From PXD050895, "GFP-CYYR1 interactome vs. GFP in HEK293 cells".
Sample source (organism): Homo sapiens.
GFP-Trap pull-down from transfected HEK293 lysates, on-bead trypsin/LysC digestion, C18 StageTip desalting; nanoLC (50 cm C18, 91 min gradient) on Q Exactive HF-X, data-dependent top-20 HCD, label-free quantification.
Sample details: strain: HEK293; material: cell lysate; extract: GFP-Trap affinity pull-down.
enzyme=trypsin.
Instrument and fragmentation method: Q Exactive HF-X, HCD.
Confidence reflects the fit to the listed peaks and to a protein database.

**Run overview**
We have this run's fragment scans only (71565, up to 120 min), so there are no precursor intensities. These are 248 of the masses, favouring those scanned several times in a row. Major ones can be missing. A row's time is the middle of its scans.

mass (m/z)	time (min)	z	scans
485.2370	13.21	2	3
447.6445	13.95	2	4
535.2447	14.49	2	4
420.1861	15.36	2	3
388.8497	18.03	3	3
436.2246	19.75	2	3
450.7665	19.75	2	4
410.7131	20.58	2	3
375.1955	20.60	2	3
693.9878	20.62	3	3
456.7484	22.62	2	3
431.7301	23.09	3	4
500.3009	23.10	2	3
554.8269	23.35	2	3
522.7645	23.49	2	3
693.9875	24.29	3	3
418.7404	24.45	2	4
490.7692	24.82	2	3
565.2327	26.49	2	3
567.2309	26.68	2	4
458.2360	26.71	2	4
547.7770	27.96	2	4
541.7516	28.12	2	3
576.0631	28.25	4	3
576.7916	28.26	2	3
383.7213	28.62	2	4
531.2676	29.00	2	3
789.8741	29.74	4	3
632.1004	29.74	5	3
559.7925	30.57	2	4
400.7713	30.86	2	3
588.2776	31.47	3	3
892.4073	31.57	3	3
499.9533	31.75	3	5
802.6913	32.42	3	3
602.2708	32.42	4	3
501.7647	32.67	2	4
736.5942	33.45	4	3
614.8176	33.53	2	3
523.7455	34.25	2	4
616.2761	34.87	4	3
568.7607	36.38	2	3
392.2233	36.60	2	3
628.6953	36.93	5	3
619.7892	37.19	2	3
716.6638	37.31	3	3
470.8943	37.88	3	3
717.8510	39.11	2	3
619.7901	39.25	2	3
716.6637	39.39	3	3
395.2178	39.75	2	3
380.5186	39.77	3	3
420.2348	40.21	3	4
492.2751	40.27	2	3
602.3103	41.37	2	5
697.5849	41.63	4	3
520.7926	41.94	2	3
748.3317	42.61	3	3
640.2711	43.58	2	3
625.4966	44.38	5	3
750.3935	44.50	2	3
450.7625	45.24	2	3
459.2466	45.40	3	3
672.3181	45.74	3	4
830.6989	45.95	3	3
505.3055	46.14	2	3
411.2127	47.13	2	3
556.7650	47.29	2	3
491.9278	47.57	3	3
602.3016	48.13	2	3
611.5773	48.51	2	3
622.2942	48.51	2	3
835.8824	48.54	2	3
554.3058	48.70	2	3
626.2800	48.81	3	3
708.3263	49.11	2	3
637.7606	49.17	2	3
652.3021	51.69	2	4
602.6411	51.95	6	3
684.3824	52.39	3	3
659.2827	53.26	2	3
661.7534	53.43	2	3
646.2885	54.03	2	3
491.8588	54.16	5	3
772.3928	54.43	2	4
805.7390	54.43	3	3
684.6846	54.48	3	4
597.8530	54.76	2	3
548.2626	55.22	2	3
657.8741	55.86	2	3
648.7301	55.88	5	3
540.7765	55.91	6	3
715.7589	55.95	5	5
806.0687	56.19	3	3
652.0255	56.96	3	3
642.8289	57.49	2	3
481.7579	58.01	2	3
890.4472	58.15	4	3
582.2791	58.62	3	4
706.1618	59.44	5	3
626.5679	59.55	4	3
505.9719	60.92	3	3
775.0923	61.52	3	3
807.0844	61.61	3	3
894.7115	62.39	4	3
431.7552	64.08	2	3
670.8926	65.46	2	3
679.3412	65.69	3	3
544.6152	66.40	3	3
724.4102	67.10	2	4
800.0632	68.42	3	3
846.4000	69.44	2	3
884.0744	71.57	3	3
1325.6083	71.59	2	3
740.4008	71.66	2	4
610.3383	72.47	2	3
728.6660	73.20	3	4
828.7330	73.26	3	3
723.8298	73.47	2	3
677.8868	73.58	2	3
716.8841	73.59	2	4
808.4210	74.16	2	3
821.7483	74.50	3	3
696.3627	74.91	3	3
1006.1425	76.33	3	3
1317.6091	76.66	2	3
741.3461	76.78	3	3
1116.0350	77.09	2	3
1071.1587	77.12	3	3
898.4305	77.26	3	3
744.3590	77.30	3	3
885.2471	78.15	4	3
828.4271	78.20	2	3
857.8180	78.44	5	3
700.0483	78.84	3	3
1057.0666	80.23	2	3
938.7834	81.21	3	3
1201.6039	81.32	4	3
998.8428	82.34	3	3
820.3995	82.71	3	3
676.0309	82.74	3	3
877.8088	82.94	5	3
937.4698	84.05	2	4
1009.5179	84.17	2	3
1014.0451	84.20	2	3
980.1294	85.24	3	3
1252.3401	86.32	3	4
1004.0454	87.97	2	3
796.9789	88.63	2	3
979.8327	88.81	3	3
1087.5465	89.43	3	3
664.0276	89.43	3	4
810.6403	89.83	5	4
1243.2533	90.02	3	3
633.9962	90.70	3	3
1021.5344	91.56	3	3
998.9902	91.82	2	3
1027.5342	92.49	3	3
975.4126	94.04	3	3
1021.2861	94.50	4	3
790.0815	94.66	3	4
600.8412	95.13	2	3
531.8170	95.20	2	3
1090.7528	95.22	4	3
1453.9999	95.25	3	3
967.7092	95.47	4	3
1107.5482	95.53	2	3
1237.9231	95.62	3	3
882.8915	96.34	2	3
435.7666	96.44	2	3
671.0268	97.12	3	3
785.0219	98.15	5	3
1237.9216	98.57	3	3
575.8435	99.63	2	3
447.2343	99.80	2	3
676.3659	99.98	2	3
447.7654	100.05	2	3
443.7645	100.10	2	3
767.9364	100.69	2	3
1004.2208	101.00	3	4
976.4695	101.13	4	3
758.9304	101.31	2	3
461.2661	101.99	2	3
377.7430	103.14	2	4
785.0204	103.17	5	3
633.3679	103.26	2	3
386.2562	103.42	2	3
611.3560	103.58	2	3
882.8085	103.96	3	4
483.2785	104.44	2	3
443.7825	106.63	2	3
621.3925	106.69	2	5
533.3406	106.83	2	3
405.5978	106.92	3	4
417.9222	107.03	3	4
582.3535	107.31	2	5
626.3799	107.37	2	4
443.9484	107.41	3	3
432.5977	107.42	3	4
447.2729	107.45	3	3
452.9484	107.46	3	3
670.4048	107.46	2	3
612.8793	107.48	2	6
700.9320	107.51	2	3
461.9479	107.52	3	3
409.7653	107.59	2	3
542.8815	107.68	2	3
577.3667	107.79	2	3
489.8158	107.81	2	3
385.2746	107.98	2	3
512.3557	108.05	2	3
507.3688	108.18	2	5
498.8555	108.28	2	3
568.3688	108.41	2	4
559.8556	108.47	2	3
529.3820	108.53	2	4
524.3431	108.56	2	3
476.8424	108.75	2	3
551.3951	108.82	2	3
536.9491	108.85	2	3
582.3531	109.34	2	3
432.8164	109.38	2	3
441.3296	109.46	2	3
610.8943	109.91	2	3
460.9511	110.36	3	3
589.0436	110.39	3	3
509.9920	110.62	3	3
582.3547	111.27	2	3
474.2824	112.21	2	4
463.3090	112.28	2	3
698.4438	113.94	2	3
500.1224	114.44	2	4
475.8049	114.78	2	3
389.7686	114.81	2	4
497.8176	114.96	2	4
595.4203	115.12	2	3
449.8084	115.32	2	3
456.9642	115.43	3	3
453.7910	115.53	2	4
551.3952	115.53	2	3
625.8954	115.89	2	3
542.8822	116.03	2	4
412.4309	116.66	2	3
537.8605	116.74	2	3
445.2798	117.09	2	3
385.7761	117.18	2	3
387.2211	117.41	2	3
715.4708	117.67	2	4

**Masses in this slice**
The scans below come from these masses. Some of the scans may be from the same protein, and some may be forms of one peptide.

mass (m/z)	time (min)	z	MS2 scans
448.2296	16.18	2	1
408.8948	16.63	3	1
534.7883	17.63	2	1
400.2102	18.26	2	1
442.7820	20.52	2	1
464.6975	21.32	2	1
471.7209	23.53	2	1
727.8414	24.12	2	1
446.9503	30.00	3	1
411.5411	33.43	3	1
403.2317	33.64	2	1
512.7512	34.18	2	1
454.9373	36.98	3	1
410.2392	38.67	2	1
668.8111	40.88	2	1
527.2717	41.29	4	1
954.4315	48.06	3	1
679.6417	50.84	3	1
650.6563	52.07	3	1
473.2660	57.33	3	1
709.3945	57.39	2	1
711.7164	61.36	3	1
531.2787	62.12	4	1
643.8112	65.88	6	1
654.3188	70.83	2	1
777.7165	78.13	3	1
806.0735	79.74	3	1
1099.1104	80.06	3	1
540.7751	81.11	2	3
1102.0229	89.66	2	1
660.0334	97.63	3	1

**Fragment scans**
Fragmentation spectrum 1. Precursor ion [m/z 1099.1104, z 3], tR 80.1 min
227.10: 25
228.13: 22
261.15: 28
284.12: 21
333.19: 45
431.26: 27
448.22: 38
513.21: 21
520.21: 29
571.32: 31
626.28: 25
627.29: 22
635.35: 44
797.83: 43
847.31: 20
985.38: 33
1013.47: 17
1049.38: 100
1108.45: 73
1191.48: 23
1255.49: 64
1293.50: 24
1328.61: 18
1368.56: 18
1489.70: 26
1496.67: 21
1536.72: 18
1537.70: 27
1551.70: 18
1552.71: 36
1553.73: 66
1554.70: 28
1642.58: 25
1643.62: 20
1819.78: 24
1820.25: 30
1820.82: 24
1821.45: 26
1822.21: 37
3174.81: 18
Fragment assignments: 333.19 y2 +WK, 448.22 y3 +D, 520.21 b4, 847.31 b7 +PDD, 1049.38 b9 +SD, 1293.50 b11 +PF, 985.38 b9-64, 284.12 GPE internal
Likeliest peptide: M(ox)RSEPDDSDPFSFDGPEIM(ox)GCTGCQIDWK
Estimated confidence: 60%
Other candidates: anything else (40%)
Protein: Nucleosome assembly protein 1-like 1 (NAP1L1, P55209), if the peptide is right

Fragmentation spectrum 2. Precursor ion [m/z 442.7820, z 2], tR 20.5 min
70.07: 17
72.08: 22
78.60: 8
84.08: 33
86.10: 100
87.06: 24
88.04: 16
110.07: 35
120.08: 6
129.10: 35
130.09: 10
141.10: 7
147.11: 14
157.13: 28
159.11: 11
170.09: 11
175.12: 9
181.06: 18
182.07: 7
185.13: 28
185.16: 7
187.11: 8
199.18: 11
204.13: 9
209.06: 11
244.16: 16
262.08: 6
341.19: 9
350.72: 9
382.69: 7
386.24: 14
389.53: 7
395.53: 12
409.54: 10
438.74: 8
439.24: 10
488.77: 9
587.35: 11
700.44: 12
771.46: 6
Fragment assignments: 147.11 y1 +K, 244.16 y2 +P, 587.35 y5 +TKN, 700.44 y6 +L, 350.72 y6(2+), 771.46 y7 +A, 386.24 y7(2+), 185.13 b2 +IA, 129.10 y1-18, 130.09 y1-17, 157.13 a2, 70.07 imm(P), 84.08 imm(K-17), 86.10 imm(L/I), 87.06 imm(N)
Likeliest peptide: IALTKNPK
Estimated confidence: 95%
Protein: Mitogen-activated protein kinase kinase kinase kinase 5 (MAP4K5, Q9Y4K4) (or a close relative)

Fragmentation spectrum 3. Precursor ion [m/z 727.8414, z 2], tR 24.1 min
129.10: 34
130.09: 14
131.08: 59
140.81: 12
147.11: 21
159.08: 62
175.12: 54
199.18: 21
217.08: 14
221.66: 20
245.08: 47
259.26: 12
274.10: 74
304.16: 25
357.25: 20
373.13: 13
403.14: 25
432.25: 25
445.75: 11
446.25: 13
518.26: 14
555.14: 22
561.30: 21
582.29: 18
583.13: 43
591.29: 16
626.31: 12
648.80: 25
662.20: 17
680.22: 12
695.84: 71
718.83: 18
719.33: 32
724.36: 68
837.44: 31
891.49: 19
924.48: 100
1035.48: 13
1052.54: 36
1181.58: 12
Fragment assignments: 175.12 y1 +R, 304.16 y2 +E, 432.25 y3 +K, 561.30 y4 +E, 724.36 y5 +Y, 837.44 y6 +I, 924.48 y7 +S, 1052.54 y8 +Q, 1181.58 y9 +E, 591.29 y9(2+), 648.80 y10(2+) +D, 159.08 b2 +SA, 274.10 b3 +D, 403.14 b4 +E, 518.26 y8-17(2+), 582.29 y9-18(2+), 131.08 a2, 718.83 parent-18(2+), 719.33 parent-17(2+), 217.08 DE-28 internal, 245.08 DE internal, 373.13 DEQ internal
Likeliest peptide: SADEQSIYEKER
Estimated confidence: 99%
Protein: SWI/SNF-related matrix-associated actin-dependent regulator of chromatin subfamily A containing DEAD/H box 1 (SMARCAD1, Q9H4L7)

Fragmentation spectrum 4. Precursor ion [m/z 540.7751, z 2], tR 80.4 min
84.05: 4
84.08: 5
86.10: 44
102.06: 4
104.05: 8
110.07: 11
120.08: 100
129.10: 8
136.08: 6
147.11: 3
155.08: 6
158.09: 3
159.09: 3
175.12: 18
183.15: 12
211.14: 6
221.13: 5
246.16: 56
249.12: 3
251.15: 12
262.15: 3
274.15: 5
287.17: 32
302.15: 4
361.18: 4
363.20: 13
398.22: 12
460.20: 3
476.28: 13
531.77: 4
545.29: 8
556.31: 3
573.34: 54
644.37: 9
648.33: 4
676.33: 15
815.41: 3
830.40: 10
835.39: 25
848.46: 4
Fragment assignments: none
Likeliest peptide: none found

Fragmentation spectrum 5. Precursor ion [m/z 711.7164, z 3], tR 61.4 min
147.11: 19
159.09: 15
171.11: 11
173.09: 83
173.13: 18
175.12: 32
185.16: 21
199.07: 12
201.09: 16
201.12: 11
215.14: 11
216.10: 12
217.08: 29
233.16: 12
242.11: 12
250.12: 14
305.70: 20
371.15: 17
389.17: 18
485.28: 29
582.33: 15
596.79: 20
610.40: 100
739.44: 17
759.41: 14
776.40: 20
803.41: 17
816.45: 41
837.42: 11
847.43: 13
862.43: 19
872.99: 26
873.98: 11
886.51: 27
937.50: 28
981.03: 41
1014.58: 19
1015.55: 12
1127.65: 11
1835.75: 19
Fragment assignments: 147.11 y1 +K, 610.40 y5, 305.70 y5(2+), 739.44 y6 +E, 886.51 y7 +F, 1014.58 y8 +Q, 1127.65 y9 +L, 816.45 y13(2+), 872.99 y14(2+) +I, 937.50 y15(2+) +E, 981.03 y16(2+) +S, 173.09 b2 +TA, 389.17 b4 +SE, 242.11 b3-18, 371.15 b4-18, 199.07 SE-18 internal, 217.08 SE internal
Likeliest peptide: TASEINFDKLQFEPPLRK
Estimated confidence: 99%
Protein: Mitogen-activated protein kinase kinase kinase kinase 5 (MAP4K5, Q9Y4K4)

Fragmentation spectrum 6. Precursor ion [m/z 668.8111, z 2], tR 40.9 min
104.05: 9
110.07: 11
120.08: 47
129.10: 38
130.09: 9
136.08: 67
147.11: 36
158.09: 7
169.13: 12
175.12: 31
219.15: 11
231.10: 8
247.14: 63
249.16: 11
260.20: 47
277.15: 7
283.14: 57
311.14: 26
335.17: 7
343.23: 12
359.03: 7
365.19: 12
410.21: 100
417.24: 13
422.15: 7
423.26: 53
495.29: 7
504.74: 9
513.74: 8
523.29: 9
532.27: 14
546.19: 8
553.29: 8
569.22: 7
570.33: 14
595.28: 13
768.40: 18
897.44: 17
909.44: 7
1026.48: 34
Fragment assignments: 175.12 y1 +R, 417.24 y3 +LE, 532.27 y4 +D, 335.17 y5(2+) +H, 768.40 y6 +V, 897.44 y7 +E, 1026.48 y8 +E, 513.74 y8(2+), 595.28 y9(2+) +Y, 311.14 b2 +FY, 569.22 b4 +EE, 158.09 y1-17, 504.74 y8-18(2+), 283.14 a2, 422.15 YEE internal, 110.07 imm(H), 120.08 imm(F), 136.08 imm(Y)
Likeliest peptide: FYEEVHDLER
Estimated confidence: 99%
Protein: Nucleosome assembly protein 1-like 1 (NAP1L1, P55209) (or a close relative)

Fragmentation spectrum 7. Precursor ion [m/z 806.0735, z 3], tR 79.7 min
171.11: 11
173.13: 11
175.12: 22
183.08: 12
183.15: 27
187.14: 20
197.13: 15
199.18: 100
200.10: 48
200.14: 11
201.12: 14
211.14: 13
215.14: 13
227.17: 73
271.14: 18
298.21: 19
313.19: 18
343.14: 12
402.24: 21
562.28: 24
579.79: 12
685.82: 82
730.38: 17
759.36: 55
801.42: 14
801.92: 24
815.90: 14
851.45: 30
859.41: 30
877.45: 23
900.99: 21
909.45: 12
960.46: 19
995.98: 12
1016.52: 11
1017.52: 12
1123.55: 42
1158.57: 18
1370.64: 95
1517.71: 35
Fragment assignments: 175.12 y1 +R, 402.24 y3 +NI, 730.38 y6 +NVD, 877.45 y7 +F, 1158.57 y10 +SGH, 579.79 y10(2+), 1370.64 y12 +PD, 685.82 y12(2+), 1517.71 y13 +F, 759.36 y13(2+), 815.90 y14(2+) +I, 859.41 y15(2+) +S, 960.46 y17(2+) +CV, 995.98 y18(2+) +A, 227.17 b2 +LI, 298.21 b3 +A, 199.18 a2, 173.13 SI-28 internal, 200.10 AQ internal, 201.12 SI internal, 271.14 AQA internal, 313.19 IAQ internal
Likeliest peptide: LIAQACVSIFPDSGHFNVDNIR
Estimated confidence: 99%
Protein: T-complex protein 1 subunit theta (CCT8, P50990)

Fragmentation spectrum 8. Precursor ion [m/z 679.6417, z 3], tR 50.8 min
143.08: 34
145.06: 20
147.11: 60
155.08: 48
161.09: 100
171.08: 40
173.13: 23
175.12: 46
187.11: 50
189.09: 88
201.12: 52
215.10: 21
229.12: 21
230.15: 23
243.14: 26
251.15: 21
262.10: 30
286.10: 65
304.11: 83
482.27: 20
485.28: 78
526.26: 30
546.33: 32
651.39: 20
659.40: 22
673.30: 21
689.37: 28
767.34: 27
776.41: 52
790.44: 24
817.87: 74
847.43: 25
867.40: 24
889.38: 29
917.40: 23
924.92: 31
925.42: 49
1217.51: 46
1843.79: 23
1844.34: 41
Fragment assignments: 147.11 y1 +K, 526.26 y4 +YCL, 917.40 y7 +FED, 1217.51 y10 +GNE, 673.30 y11(2+) +K, 767.34 y13(2+) +ST, 817.87 y14(2+) +T, 867.40 y15(2+) +V, 924.92 y16(2+) +D, 189.09 b2 +TS, 304.11 b3 +D, 889.38 b16(2+), 171.08 b2-18, 286.10 b3-18, 161.09 a2, 173.13 VT-28 internal, 187.11 DV-28 internal, 201.12 VT internal, 215.10 DV internal, 230.15 TK internal, 925.42 y16(2+) isotope
Likeliest peptide: TSDVTSTKGNEFEDYCLK
Estimated confidence: 99%
Protein: Probable ATP-dependent RNA helicase DDX6 (DDX6, P26196)

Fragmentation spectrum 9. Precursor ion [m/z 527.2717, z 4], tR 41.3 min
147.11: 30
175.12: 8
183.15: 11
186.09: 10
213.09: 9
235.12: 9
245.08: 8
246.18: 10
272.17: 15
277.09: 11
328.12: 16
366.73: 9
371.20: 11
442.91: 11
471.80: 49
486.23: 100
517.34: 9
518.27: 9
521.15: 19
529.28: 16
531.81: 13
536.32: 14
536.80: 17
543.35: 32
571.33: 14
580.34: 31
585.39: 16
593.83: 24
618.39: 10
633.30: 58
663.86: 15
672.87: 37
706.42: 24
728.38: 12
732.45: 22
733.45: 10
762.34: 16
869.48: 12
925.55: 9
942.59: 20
Fragment assignments: 175.12 y1 +R, 272.17 y2 +P, 585.39 y5 +GKK, 732.45 y6 +F, 366.73 y6(2+), 942.59 y8 +PI, 471.80 y8(2+), 536.32 y9(2+) +E, 593.83 y10(2+) +D, 672.87 y12(2+) +GT, 371.20 b3 +RDV, 486.23 b4 +D, 633.30 b5 +F, 762.34 b6 +E, 663.86 y12-18(2+), 728.38 y13-18(2+), 245.08 DE internal
Likeliest peptide: RDVDFEGTDEPIFGKKPR
Estimated confidence: 99%
Protein: Exosome RNA helicase MTR4 (MTREX, P42285)
Probably co-isolated: M(ox)EEDPDDVPHGHITSLAVK/4 at m/z 527.25, with 147.11 y1, 246.18 y2, 277.09 b2, 517.34 y5, 521.15 b4, 618.39 y6, 925.55 y9

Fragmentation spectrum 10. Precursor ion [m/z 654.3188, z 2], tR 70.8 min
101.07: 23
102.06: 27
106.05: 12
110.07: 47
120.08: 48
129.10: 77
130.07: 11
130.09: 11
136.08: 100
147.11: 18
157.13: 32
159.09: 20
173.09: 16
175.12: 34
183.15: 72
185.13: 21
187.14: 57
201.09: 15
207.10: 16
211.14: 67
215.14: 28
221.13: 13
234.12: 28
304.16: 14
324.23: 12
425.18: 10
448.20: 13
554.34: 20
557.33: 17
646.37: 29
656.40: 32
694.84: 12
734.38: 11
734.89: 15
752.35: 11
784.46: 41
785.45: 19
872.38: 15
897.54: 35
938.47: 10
Fragment assignments: 106.05 y1 +S, 207.10 y2 +T, 215.14 b2 +TL, 938.47 b7, 187.14 a2, 448.20 YFH internal, 110.07 imm(H), 120.08 imm(F), 136.08 imm(Y)
Likeliest peptide: TLYFHIYYTS
Estimated confidence: 90%
Protein: Protein TMED8 (TMED8, Q6PL24)

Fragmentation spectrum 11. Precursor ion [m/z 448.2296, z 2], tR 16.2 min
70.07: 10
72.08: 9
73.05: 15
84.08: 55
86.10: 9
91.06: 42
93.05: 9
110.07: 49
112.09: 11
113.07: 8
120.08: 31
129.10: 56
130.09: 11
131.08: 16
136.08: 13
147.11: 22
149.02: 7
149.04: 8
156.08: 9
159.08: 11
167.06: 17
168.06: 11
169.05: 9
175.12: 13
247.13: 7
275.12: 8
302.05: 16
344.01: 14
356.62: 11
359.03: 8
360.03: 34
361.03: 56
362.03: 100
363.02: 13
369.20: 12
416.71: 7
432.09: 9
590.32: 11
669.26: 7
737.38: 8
Fragment assignments: 147.11 y1 +K, 590.32 y5, 737.38 y6 +F, 369.20 y6(2+), 159.08 b2 +GT, 129.10 y1-18, 130.09 y1-17, 131.08 a2, 84.08 imm(K-17), 120.08 imm(F)
Likeliest peptide: GTFADKEK
Estimated confidence: 90%
Protein: U2 small nuclear ribonucleoprotein B'' (SNRPB2, P08579)

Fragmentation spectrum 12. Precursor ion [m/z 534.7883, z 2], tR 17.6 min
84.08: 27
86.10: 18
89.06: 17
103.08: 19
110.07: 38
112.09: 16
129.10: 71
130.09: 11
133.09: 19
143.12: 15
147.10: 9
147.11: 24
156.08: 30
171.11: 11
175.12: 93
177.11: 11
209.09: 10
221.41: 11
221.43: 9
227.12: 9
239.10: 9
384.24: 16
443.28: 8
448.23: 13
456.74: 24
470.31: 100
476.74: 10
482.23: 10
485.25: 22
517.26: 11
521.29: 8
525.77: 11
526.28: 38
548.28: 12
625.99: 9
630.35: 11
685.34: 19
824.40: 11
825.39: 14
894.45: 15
Fragment assignments: 175.12 y1 +R, 548.28 y4 +PFE, 685.34 y5 +H, 485.25 y7(2+) +QR, 384.24 b3 +VQR, 521.29 b4 +H, 894.45 b7 +PFE, 476.74 y7-17(2+), 526.28 parent-17(2+), 110.07 imm(H), 112.09 imm(R-17)
Likeliest peptide: VQRHPFER
Estimated confidence: 95%
Protein: Clustered mitochondria protein homolog (CLUH, O75153)

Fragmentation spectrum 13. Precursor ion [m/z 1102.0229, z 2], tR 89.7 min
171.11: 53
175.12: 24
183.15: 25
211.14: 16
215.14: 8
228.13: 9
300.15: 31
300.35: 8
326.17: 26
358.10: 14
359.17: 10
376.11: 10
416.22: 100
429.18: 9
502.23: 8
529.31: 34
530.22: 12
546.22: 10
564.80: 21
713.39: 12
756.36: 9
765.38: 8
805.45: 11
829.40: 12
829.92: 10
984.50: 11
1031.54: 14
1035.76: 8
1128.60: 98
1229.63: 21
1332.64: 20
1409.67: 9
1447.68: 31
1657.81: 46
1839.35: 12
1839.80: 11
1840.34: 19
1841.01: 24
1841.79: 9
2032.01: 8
Fragment assignments: 175.12 y1 +R, 416.22 y4 +PGS, 529.31 y5 +L, 805.45 y7 +YI, 1031.54 y9 +PE, 1128.60 y10 +P, 564.80 y10(2+), 1229.63 y11 +T, 1332.64 y12 +C, 1447.68 y13 +D, 1657.81 y15 +PI, 829.40 y15(2+), 171.11 b2 +GL, 300.15 b3 +E, 546.22 b5 +MD, 756.36 b7 +PI, 183.15 PI-28 internal, 211.14 PI internal, 326.17 DPI internal, 358.10 EMD-18 internal, 376.11 EMD internal, 429.18 PIDC internal, 530.22 PIDCT internal, 713.39 PPEYIL internal
Likeliest peptide: GLEMDPIDCTPPEYILPGSR
Estimated confidence: 99%
Protein: Clustered mitochondria protein homolog (CLUH, O75153)

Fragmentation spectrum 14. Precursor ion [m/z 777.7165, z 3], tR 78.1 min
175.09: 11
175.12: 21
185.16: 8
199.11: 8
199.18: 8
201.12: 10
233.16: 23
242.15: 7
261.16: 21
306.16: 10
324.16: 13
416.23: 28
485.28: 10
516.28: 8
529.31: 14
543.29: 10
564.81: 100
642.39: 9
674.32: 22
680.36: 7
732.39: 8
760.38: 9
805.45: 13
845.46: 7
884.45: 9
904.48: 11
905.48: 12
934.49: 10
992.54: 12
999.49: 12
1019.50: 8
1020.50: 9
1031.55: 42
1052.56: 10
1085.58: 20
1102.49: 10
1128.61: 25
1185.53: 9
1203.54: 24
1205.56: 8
Compared with scan 13, the neutral mass is about 128.10 Da heavier. Shared peaks include that scan's y1, y4, y5, y7, y9, y10 and y10(2+). Shifted by that mass: that scan's b5 to 674.32 (b6 here), b7 to 884.45 (b8 here).
Fragment assignments: 175.12 y1 +R, 416.23 y4 +PGS, 529.31 y5 +L, 642.39 y6 +I, 805.45 y7 +Y, 934.49 y8 +E, 1031.55 y9 +P, 516.28 y9(2+), 1128.61 y10 +P, 564.81 y10(2+), 674.32 b6, 884.45 b8 +PI, 999.49 b9 +D, 1102.49 b10 +C, 1203.54 b11 +T, 1185.53 b11-18, 199.11 TP internal, 324.16 PPE internal
Likeliest peptide: KGLEMDPIDCTPPEYILPGSR
Estimated confidence: 99%
Protein: Clustered mitochondria protein homolog (CLUH, O75153)

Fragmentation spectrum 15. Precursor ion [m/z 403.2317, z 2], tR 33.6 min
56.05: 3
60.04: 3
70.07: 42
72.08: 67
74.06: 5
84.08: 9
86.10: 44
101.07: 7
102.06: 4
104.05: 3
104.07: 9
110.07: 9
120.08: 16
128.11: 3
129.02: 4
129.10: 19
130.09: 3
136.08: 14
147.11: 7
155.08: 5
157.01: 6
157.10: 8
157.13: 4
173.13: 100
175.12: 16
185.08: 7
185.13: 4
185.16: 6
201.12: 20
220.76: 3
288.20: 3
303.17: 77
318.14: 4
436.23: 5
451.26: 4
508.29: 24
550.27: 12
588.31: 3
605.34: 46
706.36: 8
Fragment assignments: 175.12 y1 +R, 288.20 y2 +L, 451.26 y3 +Y, 508.29 y4 +G, 605.34 y5 +P, 303.17 y5(2+), 201.12 b2 +TV, 588.31 y5-17, 74.06 a1, 173.13 a2, 155.08 PG internal, 318.14 PGY internal, 70.07 imm(P), 72.08 imm(V), 86.10 imm(L/I), 136.08 imm(Y)
Likeliest peptide: TVPGYLR
Estimated confidence: 99%
Protein: Multivesicular body subunit 12A (MVB12A, Q96EY5)

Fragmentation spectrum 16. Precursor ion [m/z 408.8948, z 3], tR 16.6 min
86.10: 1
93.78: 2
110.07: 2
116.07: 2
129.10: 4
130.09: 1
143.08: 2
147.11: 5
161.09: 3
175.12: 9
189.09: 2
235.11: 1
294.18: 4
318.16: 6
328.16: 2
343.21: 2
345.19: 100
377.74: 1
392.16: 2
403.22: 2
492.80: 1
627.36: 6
Fragment assignments: 175.12 y1 +R, 403.22 parent-17(3+), 110.07 imm(H)
Likeliest peptide: RVQRHPFER
Estimated confidence: 60%
Other candidates: anything else (40%)
Protein: Clustered mitochondria protein homolog (CLUH, O75153), if the peptide is right

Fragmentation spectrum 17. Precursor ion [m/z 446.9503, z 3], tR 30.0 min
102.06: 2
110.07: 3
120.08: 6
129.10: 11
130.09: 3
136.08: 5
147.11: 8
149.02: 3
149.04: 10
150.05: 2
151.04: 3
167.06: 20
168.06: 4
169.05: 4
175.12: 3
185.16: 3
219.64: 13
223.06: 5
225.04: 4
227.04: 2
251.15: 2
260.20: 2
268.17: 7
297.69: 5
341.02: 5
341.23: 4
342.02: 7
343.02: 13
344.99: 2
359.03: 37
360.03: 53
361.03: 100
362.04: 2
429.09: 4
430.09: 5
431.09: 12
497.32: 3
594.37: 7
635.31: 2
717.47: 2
Fragment assignments: 175.12 y1 +R, 497.32 y4 +PKP, 594.37 y5 +P, 297.69 y5(2+), 341.23 b3 +RAI, 219.64 b4(2+) +P, 268.17 b5(2+) +P
Likeliest peptide: RAIPPPLPPKPR
Estimated confidence: 90%
Protein: Mitogen-activated protein kinase kinase kinase kinase 5 (MAP4K5, Q9Y4K4)

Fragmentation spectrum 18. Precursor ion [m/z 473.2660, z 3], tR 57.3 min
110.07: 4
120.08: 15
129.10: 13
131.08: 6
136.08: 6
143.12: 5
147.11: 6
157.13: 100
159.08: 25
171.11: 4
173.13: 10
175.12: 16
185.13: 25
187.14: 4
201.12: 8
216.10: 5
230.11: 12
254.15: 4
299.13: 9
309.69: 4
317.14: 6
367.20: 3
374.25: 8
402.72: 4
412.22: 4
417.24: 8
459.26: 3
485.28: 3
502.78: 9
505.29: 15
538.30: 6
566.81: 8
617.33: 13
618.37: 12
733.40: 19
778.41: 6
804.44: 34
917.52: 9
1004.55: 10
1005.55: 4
Fragment assignments: 175.12 y1 +R, 374.25 y3 +AK, 505.29 y4 +M, 618.37 y5 +I, 309.69 y5(2+), 733.40 y6 +D, 367.20 y6(2+), 804.44 y7 +A, 402.72 y7(2+), 917.52 y8 +L, 459.26 y8(2+), 1004.55 y9 +S, 502.78 y9(2+), 538.30 y10(2+) +A, 566.81 y11(2+) +G, 617.33 y12(2+) +T, 185.13 b2 +AI, 157.13 a2, 131.08 TG-28 internal, 159.08 TG internal, 173.13 SL-28 internal, 201.12 SL internal, 216.10 GAS internal, 230.11 TGA internal, 317.14 TGAS internal
Likeliest peptide: AITGASLADIMAKR
Estimated confidence: 99%
Protein: Large ribosomal subunit protein eL24 (RPL24, P83731)

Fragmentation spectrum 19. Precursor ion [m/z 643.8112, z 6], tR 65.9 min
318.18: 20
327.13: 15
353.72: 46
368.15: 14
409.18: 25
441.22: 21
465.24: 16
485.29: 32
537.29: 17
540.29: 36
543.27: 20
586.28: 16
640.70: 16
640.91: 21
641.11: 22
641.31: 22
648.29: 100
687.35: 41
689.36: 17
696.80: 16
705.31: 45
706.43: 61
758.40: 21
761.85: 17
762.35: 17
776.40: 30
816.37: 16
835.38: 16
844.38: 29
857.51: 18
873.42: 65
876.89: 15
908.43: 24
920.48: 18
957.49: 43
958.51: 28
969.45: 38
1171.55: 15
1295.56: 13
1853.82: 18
Fragment assignments: 706.43 y6, 353.72 y6(2+), 540.29 y9-18(2+)
Likeliest peptide: ALAVELLDKVNNPDNHAHYTEADDDDFEPHAIIR
Estimated confidence: 60%
Other candidates: anything else (40%)
Protein: Mitogen-activated protein kinase kinase kinase kinase 5 (MAP4K5, Q9Y4K4), if the peptide is right

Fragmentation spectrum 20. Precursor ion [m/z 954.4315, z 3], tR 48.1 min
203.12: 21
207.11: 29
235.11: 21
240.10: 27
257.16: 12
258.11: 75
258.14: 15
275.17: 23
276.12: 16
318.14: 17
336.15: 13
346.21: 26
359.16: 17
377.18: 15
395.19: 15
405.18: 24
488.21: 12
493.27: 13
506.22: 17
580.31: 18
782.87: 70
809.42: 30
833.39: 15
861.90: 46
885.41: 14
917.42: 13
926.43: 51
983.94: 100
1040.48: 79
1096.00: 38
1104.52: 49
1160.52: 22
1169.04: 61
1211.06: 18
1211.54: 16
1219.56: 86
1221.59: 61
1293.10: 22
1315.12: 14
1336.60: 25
Fragment assignments: none
Likeliest peptide: unidentified

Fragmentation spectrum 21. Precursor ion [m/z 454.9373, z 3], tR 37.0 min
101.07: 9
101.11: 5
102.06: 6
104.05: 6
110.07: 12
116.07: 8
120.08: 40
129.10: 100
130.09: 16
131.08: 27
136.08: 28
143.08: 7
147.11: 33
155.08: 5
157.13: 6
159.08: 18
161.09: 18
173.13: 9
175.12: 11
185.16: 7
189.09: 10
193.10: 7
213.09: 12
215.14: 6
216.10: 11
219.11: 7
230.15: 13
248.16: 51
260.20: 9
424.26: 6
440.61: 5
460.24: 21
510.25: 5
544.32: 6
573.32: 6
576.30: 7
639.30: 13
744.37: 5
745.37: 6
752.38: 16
Fragment assignments: 147.11 y1 +K, 248.16 y2 +T, 460.24 y4 +PD, 573.32 y5 +I, 544.32 y10(2+), 129.10 y1-18, 130.09 y1-17, 230.15 y2-18, 116.07 y2-17(2+), 101.11 a1, 120.08 imm(F)
Likeliest peptide: KFALTTKIPDTK
Estimated confidence: 90%
Protein: Mitogen-activated protein kinase kinase kinase kinase 5 (MAP4K5, Q9Y4K4)

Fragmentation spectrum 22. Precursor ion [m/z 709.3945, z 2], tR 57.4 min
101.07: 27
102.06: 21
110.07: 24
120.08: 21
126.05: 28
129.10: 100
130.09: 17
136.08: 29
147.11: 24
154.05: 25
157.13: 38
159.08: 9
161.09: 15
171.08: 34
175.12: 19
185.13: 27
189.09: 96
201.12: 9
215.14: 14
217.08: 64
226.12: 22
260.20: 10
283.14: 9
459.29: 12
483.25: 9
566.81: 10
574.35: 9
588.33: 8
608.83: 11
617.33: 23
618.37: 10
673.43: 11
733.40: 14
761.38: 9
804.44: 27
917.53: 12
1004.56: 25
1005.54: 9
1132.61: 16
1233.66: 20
Same neutral mass as scan 18, at another charge and at about the same time. The peaks in common include scan 18's y1, y5, y6, y7, y8, y9, y11(2+) and y12(2+).
Fragment assignments: 175.12 y1 +R, 618.37 y5, 733.40 y6 +D, 804.44 y7 +A, 917.53 y8 +L, 1004.56 y9 +S, 1132.61 y11 +GA, 566.81 y11(2+), 1233.66 y12 +T, 617.33 y12(2+), 185.13 b2 +AI, 483.25 b6-18, 157.13 a2
Likeliest peptide: AITGASLADIMAKR
Estimated confidence: 99%
Protein: Large ribosomal subunit protein eL24 (RPL24, P83731)

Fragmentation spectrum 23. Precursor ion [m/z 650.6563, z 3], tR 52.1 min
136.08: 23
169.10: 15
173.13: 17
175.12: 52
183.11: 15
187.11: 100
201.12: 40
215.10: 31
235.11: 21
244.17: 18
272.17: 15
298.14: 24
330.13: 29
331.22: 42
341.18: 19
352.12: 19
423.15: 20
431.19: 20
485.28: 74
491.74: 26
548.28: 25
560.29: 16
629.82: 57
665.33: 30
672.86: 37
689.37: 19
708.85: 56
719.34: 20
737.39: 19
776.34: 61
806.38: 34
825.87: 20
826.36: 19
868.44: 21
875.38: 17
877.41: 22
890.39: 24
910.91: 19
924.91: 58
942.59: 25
Against scan 9, this peptide measures about 156.11 Da lighter. Recurring here: scan 9's y1, y2, y8 and y12(2+). Moved by the same mass: that scan's b4 to 330.13 (b3 here).
Fragment assignments: 175.12 y1 +R, 272.17 y2 +P, 942.59 y8, 672.86 y12(2+), 737.39 y13(2+) +E, 868.44 y15(2+) +DF, 215.10 b2 +DV, 330.13 b3 +D, 187.11 a2
Likeliest peptide: DVDFEGTDEPIFGKKPR
Estimated confidence: 90%
Protein: Exosome RNA helicase MTR4 (MTREX, P42285)

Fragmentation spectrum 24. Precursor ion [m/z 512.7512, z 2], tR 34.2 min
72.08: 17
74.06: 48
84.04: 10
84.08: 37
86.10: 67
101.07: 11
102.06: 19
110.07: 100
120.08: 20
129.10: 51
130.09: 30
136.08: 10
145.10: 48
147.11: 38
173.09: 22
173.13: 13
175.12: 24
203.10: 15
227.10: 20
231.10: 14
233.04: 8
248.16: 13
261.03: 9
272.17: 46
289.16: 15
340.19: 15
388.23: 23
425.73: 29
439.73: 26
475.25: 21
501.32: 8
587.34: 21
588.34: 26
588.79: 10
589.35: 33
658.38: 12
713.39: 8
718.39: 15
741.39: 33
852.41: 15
Fragment assignments: 147.11 y1 +K, 852.41 y7, 173.09 b2 +TA, 129.10 y1-18, 130.09 y1-17, 74.06 a1, 145.10 a2, 84.04 imm(E-18), 84.08 imm(K-17), 86.10 imm(L/I), 102.06 imm(E), 120.08 imm(F)
Likeliest peptide: TASEINFDK
Estimated confidence: 90%
Protein: Mitogen-activated protein kinase kinase kinase kinase 5 (MAP4K5, Q9Y4K4)

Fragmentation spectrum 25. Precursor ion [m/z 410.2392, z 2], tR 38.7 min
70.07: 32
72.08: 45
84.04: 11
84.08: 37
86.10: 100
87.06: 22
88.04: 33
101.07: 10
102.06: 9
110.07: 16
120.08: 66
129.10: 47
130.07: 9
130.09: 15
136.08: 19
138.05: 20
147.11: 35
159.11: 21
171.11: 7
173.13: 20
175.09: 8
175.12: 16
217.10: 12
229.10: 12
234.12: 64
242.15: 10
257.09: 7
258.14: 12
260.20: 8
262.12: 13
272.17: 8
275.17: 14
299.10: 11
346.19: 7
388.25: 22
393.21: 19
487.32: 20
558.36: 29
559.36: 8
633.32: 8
Fragment assignments: 147.11 y1 +K, 275.17 y2 +Q, 388.25 y3 +L, 487.32 y4 +V, 558.36 y5 +A, 262.12 b2 +NF, 129.10 y1-18, 130.09 y1-17, 258.14 y2-17, 87.06 a1, 234.12 a2, 171.11 AV internal, 242.15 LQ internal, 72.08 imm(V), 84.04 imm(Q-17), 84.08 imm(K-17), 86.10 imm(L/I), 101.07 imm(Q), 120.08 imm(F)
Likeliest peptide: NFAVLQK
Estimated confidence: 99%
Protein: Clustered mitochondria protein homolog (CLUH, O75153)

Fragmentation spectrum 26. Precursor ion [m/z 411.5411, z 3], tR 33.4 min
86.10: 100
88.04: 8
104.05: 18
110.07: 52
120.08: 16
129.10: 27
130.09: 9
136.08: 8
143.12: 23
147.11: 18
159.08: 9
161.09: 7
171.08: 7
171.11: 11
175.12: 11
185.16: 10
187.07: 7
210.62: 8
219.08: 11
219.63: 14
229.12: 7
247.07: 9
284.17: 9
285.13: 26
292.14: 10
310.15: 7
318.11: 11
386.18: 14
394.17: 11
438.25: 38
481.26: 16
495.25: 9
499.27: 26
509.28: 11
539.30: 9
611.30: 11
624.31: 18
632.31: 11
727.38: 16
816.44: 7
Fragment assignments: 147.11 y1 +K, 495.25 y4 +YAN, 632.31 y5 +H, 816.44 y7 +AL, 171.11 b2 +VA, 129.10 y1-18, 130.09 y1-17, 143.12 a2, 159.08 AD-28 internal, 187.07 AD internal, 219.08 DM-28 internal, 247.07 DM internal, 318.11 ADM internal, 86.10 imm(L/I), 88.04 imm(D), 104.05 imm(M), 110.07 imm(H), 136.08 imm(Y)
Likeliest peptide: VADMALHYANK
Estimated confidence: 99%
Protein: T-complex protein 1 subunit theta (CCT8, P50990)

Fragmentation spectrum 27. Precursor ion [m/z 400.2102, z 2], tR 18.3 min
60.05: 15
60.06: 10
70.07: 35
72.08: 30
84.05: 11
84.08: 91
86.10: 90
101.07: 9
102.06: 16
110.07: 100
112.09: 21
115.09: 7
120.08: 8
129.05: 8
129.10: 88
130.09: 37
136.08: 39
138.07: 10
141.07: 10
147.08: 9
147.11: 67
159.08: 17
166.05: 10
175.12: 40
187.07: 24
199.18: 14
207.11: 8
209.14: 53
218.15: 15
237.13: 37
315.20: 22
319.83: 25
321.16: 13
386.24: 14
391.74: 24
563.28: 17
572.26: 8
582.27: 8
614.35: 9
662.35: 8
Fragment assignments: 147.11 y1 +K, 218.15 y2 +A, 321.16 y3 +C, 563.28 y5 +IE, 662.35 y6 +V, 237.13 b2 +HV, 582.27 b5 +IEC, 129.10 y1-18, 130.09 y1-17, 209.14 a2, 72.08 imm(V), 84.05 imm(E-18), 84.08 imm(K-17), 86.10 imm(L/I), 102.06 imm(E), 110.07 imm(H)
Likeliest peptide: HVIECAK
Estimated confidence: 99%
Protein: DNA mismatch repair protein Msh2 (MSH2, P43246)

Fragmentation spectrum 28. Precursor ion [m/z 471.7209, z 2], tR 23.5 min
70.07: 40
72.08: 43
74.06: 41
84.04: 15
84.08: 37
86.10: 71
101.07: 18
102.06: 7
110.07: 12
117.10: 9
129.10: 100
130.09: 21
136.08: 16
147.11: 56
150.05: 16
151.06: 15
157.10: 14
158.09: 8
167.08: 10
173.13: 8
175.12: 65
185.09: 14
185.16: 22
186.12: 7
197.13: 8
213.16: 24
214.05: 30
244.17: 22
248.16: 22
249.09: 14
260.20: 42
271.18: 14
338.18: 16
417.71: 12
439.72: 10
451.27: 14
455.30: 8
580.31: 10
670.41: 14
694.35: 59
Fragment assignments: 175.12 y1 +R, 338.18 y2 +Y, 451.27 y3 +I, 580.31 y4 +E, 694.35 y5 +N, 249.09 b2 +TM(ox), 158.09 y1-17, 185.09 b2-64, 74.06 a1, 439.72 parent-64(2+), 84.04 imm(E-18), 86.10 imm(L/I), 102.06 imm(E), 136.08 imm(Y)
Likeliest peptide: TM(ox)NEIYR
Estimated confidence: 99%
Protein: Clustered mitochondria protein homolog (CLUH, O75153)

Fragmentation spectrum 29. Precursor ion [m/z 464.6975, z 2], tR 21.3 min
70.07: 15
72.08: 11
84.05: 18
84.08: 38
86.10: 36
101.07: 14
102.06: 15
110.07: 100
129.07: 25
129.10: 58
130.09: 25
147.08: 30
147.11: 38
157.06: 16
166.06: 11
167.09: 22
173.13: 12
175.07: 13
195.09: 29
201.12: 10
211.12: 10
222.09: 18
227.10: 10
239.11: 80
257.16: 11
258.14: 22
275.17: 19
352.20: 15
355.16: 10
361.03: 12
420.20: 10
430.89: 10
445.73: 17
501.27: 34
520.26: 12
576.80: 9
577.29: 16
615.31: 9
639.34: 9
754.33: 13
Fragment assignments: none
Likeliest peptide: unknown

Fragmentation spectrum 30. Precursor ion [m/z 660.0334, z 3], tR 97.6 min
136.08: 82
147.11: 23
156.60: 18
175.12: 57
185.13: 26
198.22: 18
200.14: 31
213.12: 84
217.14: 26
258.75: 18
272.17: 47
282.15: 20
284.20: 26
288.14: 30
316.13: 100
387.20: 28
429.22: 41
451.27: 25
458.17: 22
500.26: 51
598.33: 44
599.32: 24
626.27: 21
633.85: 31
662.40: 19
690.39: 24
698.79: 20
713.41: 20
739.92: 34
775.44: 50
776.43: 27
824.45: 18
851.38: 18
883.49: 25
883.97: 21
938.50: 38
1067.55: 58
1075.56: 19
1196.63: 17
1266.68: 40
Fragment assignments: 175.12 y1 +R, 451.27 y3 +YI, 824.45 y6 +YPL, 938.50 y7 +N, 1067.55 y8 +E, 598.33 y9(2+) +K, 1266.68 y10 +A, 633.85 y10(2+), 690.39 y11(2+) +I, 739.92 y12(2+) +V, 775.44 y13(2+) +A, 883.49 y15(2+) +CI, 213.12 b2 +(ac)-AV, 316.13 b3 +C, 429.22 b4 +I, 500.26 b5 +A, 599.32 b6 +V, 185.13 a2, 288.14 a3, 200.14 AK internal, 284.20 IAV internal, 387.20 VCIA internal, 136.08 imm(Y)
Likeliest peptide: (ac)-AVCIAVIAKENYPLYIR
Estimated confidence: 99%
Protein: Trafficking protein particle complex subunit 2-like protein (TRAPPC2L, Q9UL33)

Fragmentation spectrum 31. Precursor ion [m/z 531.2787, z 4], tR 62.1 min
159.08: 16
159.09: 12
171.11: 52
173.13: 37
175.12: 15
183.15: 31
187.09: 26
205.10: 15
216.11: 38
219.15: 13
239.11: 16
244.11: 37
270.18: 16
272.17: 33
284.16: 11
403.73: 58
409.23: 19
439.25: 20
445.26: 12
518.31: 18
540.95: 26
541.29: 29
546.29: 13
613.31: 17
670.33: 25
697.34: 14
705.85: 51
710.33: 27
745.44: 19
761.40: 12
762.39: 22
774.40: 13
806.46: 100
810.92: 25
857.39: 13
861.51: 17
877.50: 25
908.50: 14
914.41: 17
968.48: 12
Fragment assignments: 175.12 y1 +R, 518.31 y4 +MLV, 745.44 y6 +NI, 908.50 y7 +Y, 761.40 y12(2+), 171.11 b2 +VA
Likeliest peptide: VADMALHYANKYNIMLVR
Estimated confidence: 90%
Protein: T-complex protein 1 subunit theta (CCT8, P50990)

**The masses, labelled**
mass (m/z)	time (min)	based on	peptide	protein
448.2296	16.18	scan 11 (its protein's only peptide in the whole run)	GTFADKEK	SNRPB2 (rests on one peptide)
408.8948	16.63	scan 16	RVQRHPFER (uncertain)	CLUH, if the peptide is right
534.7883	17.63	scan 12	VQRHPFER	CLUH
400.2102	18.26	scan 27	HVIECAK	MSH2
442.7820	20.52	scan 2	IALTKNPK	MAP4K5 (or a close relative)
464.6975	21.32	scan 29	not assigned	-
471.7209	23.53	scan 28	TM(ox)NEIYR	CLUH
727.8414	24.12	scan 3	SADEQSIYEKER	SMARCAD1
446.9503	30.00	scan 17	RAIPPPLPPKPR	MAP4K5
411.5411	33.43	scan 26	VADMALHYANK	CCT8
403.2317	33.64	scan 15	TVPGYLR	MVB12A
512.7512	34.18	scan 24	TASEINFDK	MAP4K5
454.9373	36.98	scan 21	KFALTTKIPDTK	MAP4K5
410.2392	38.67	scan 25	NFAVLQK	CLUH
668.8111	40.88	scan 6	FYEEVHDLER	NAP1L1 (or a close relative)
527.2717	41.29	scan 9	RDVDFEGTDEPIFGKKPR	MTREX
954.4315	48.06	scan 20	not assigned	-
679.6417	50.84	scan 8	TSDVTSTKGNEFEDYCLK	DDX6
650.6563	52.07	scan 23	DVDFEGTDEPIFGKKPR	MTREX
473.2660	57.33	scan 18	AITGASLADIMAKR	RPL24
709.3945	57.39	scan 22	AITGASLADIMAKR	RPL24
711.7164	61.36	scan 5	TASEINFDKLQFEPPLRK	MAP4K5
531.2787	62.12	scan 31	VADMALHYANKYNIMLVR	CCT8
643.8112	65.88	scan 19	ALAVELLDKVNNPDNHAHYTEADDDDFEPHAIIR (uncertain)	MAP4K5, if the peptide is right
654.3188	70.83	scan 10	TLYFHIYYTS	TMED8
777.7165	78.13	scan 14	KGLEMDPIDCTPPEYILPGSR	CLUH
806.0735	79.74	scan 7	LIAQACVSIFPDSGHFNVDNIR	CCT8
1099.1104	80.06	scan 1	M(ox)RSEPDDSDPFSFDGPEIM(ox)GCTGCQIDWK (uncertain)	NAP1L1, if the peptide is right
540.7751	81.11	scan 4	not assigned	-
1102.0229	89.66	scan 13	GLEMDPIDCTPPEYILPGSR	CLUH
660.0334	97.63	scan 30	(ac)-AVCIAVIAKENYPLYIR	TRAPPC2L

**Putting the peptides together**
- Scans 2, 5, 17, 21 and 24: 5 peptides of Mitogen-activated protein kinase kinase kinase kinase 5 (MAP4K5, Q9Y4K4). These scans cover residues 256-263, 333-350, 386-397 and 609-620 of its 846 residues. 1 of the peptides could also come from a close relative. Scan 19 may belong here too.
- Scans 7, 26 and 31: 3 peptides of T-complex protein 1 subunit theta (CCT8, P50990). These scans cover residues 182-203 and 297-314 of its 548 residues.
- Scans 9 and 23: 2 peptides of Exosome RNA helicase MTR4 (MTREX, P42285). These scans cover residues 64-81 of its 1042 residues.
- Scans 12, 13, 14, 25 and 28: 5 peptides of Clustered mitochondria protein homolog (CLUH, O75153). These scans cover residues 175-195, 296-302, 305-312 and 1207-1213 of its 1309 residues. Scan 16 may belong here too.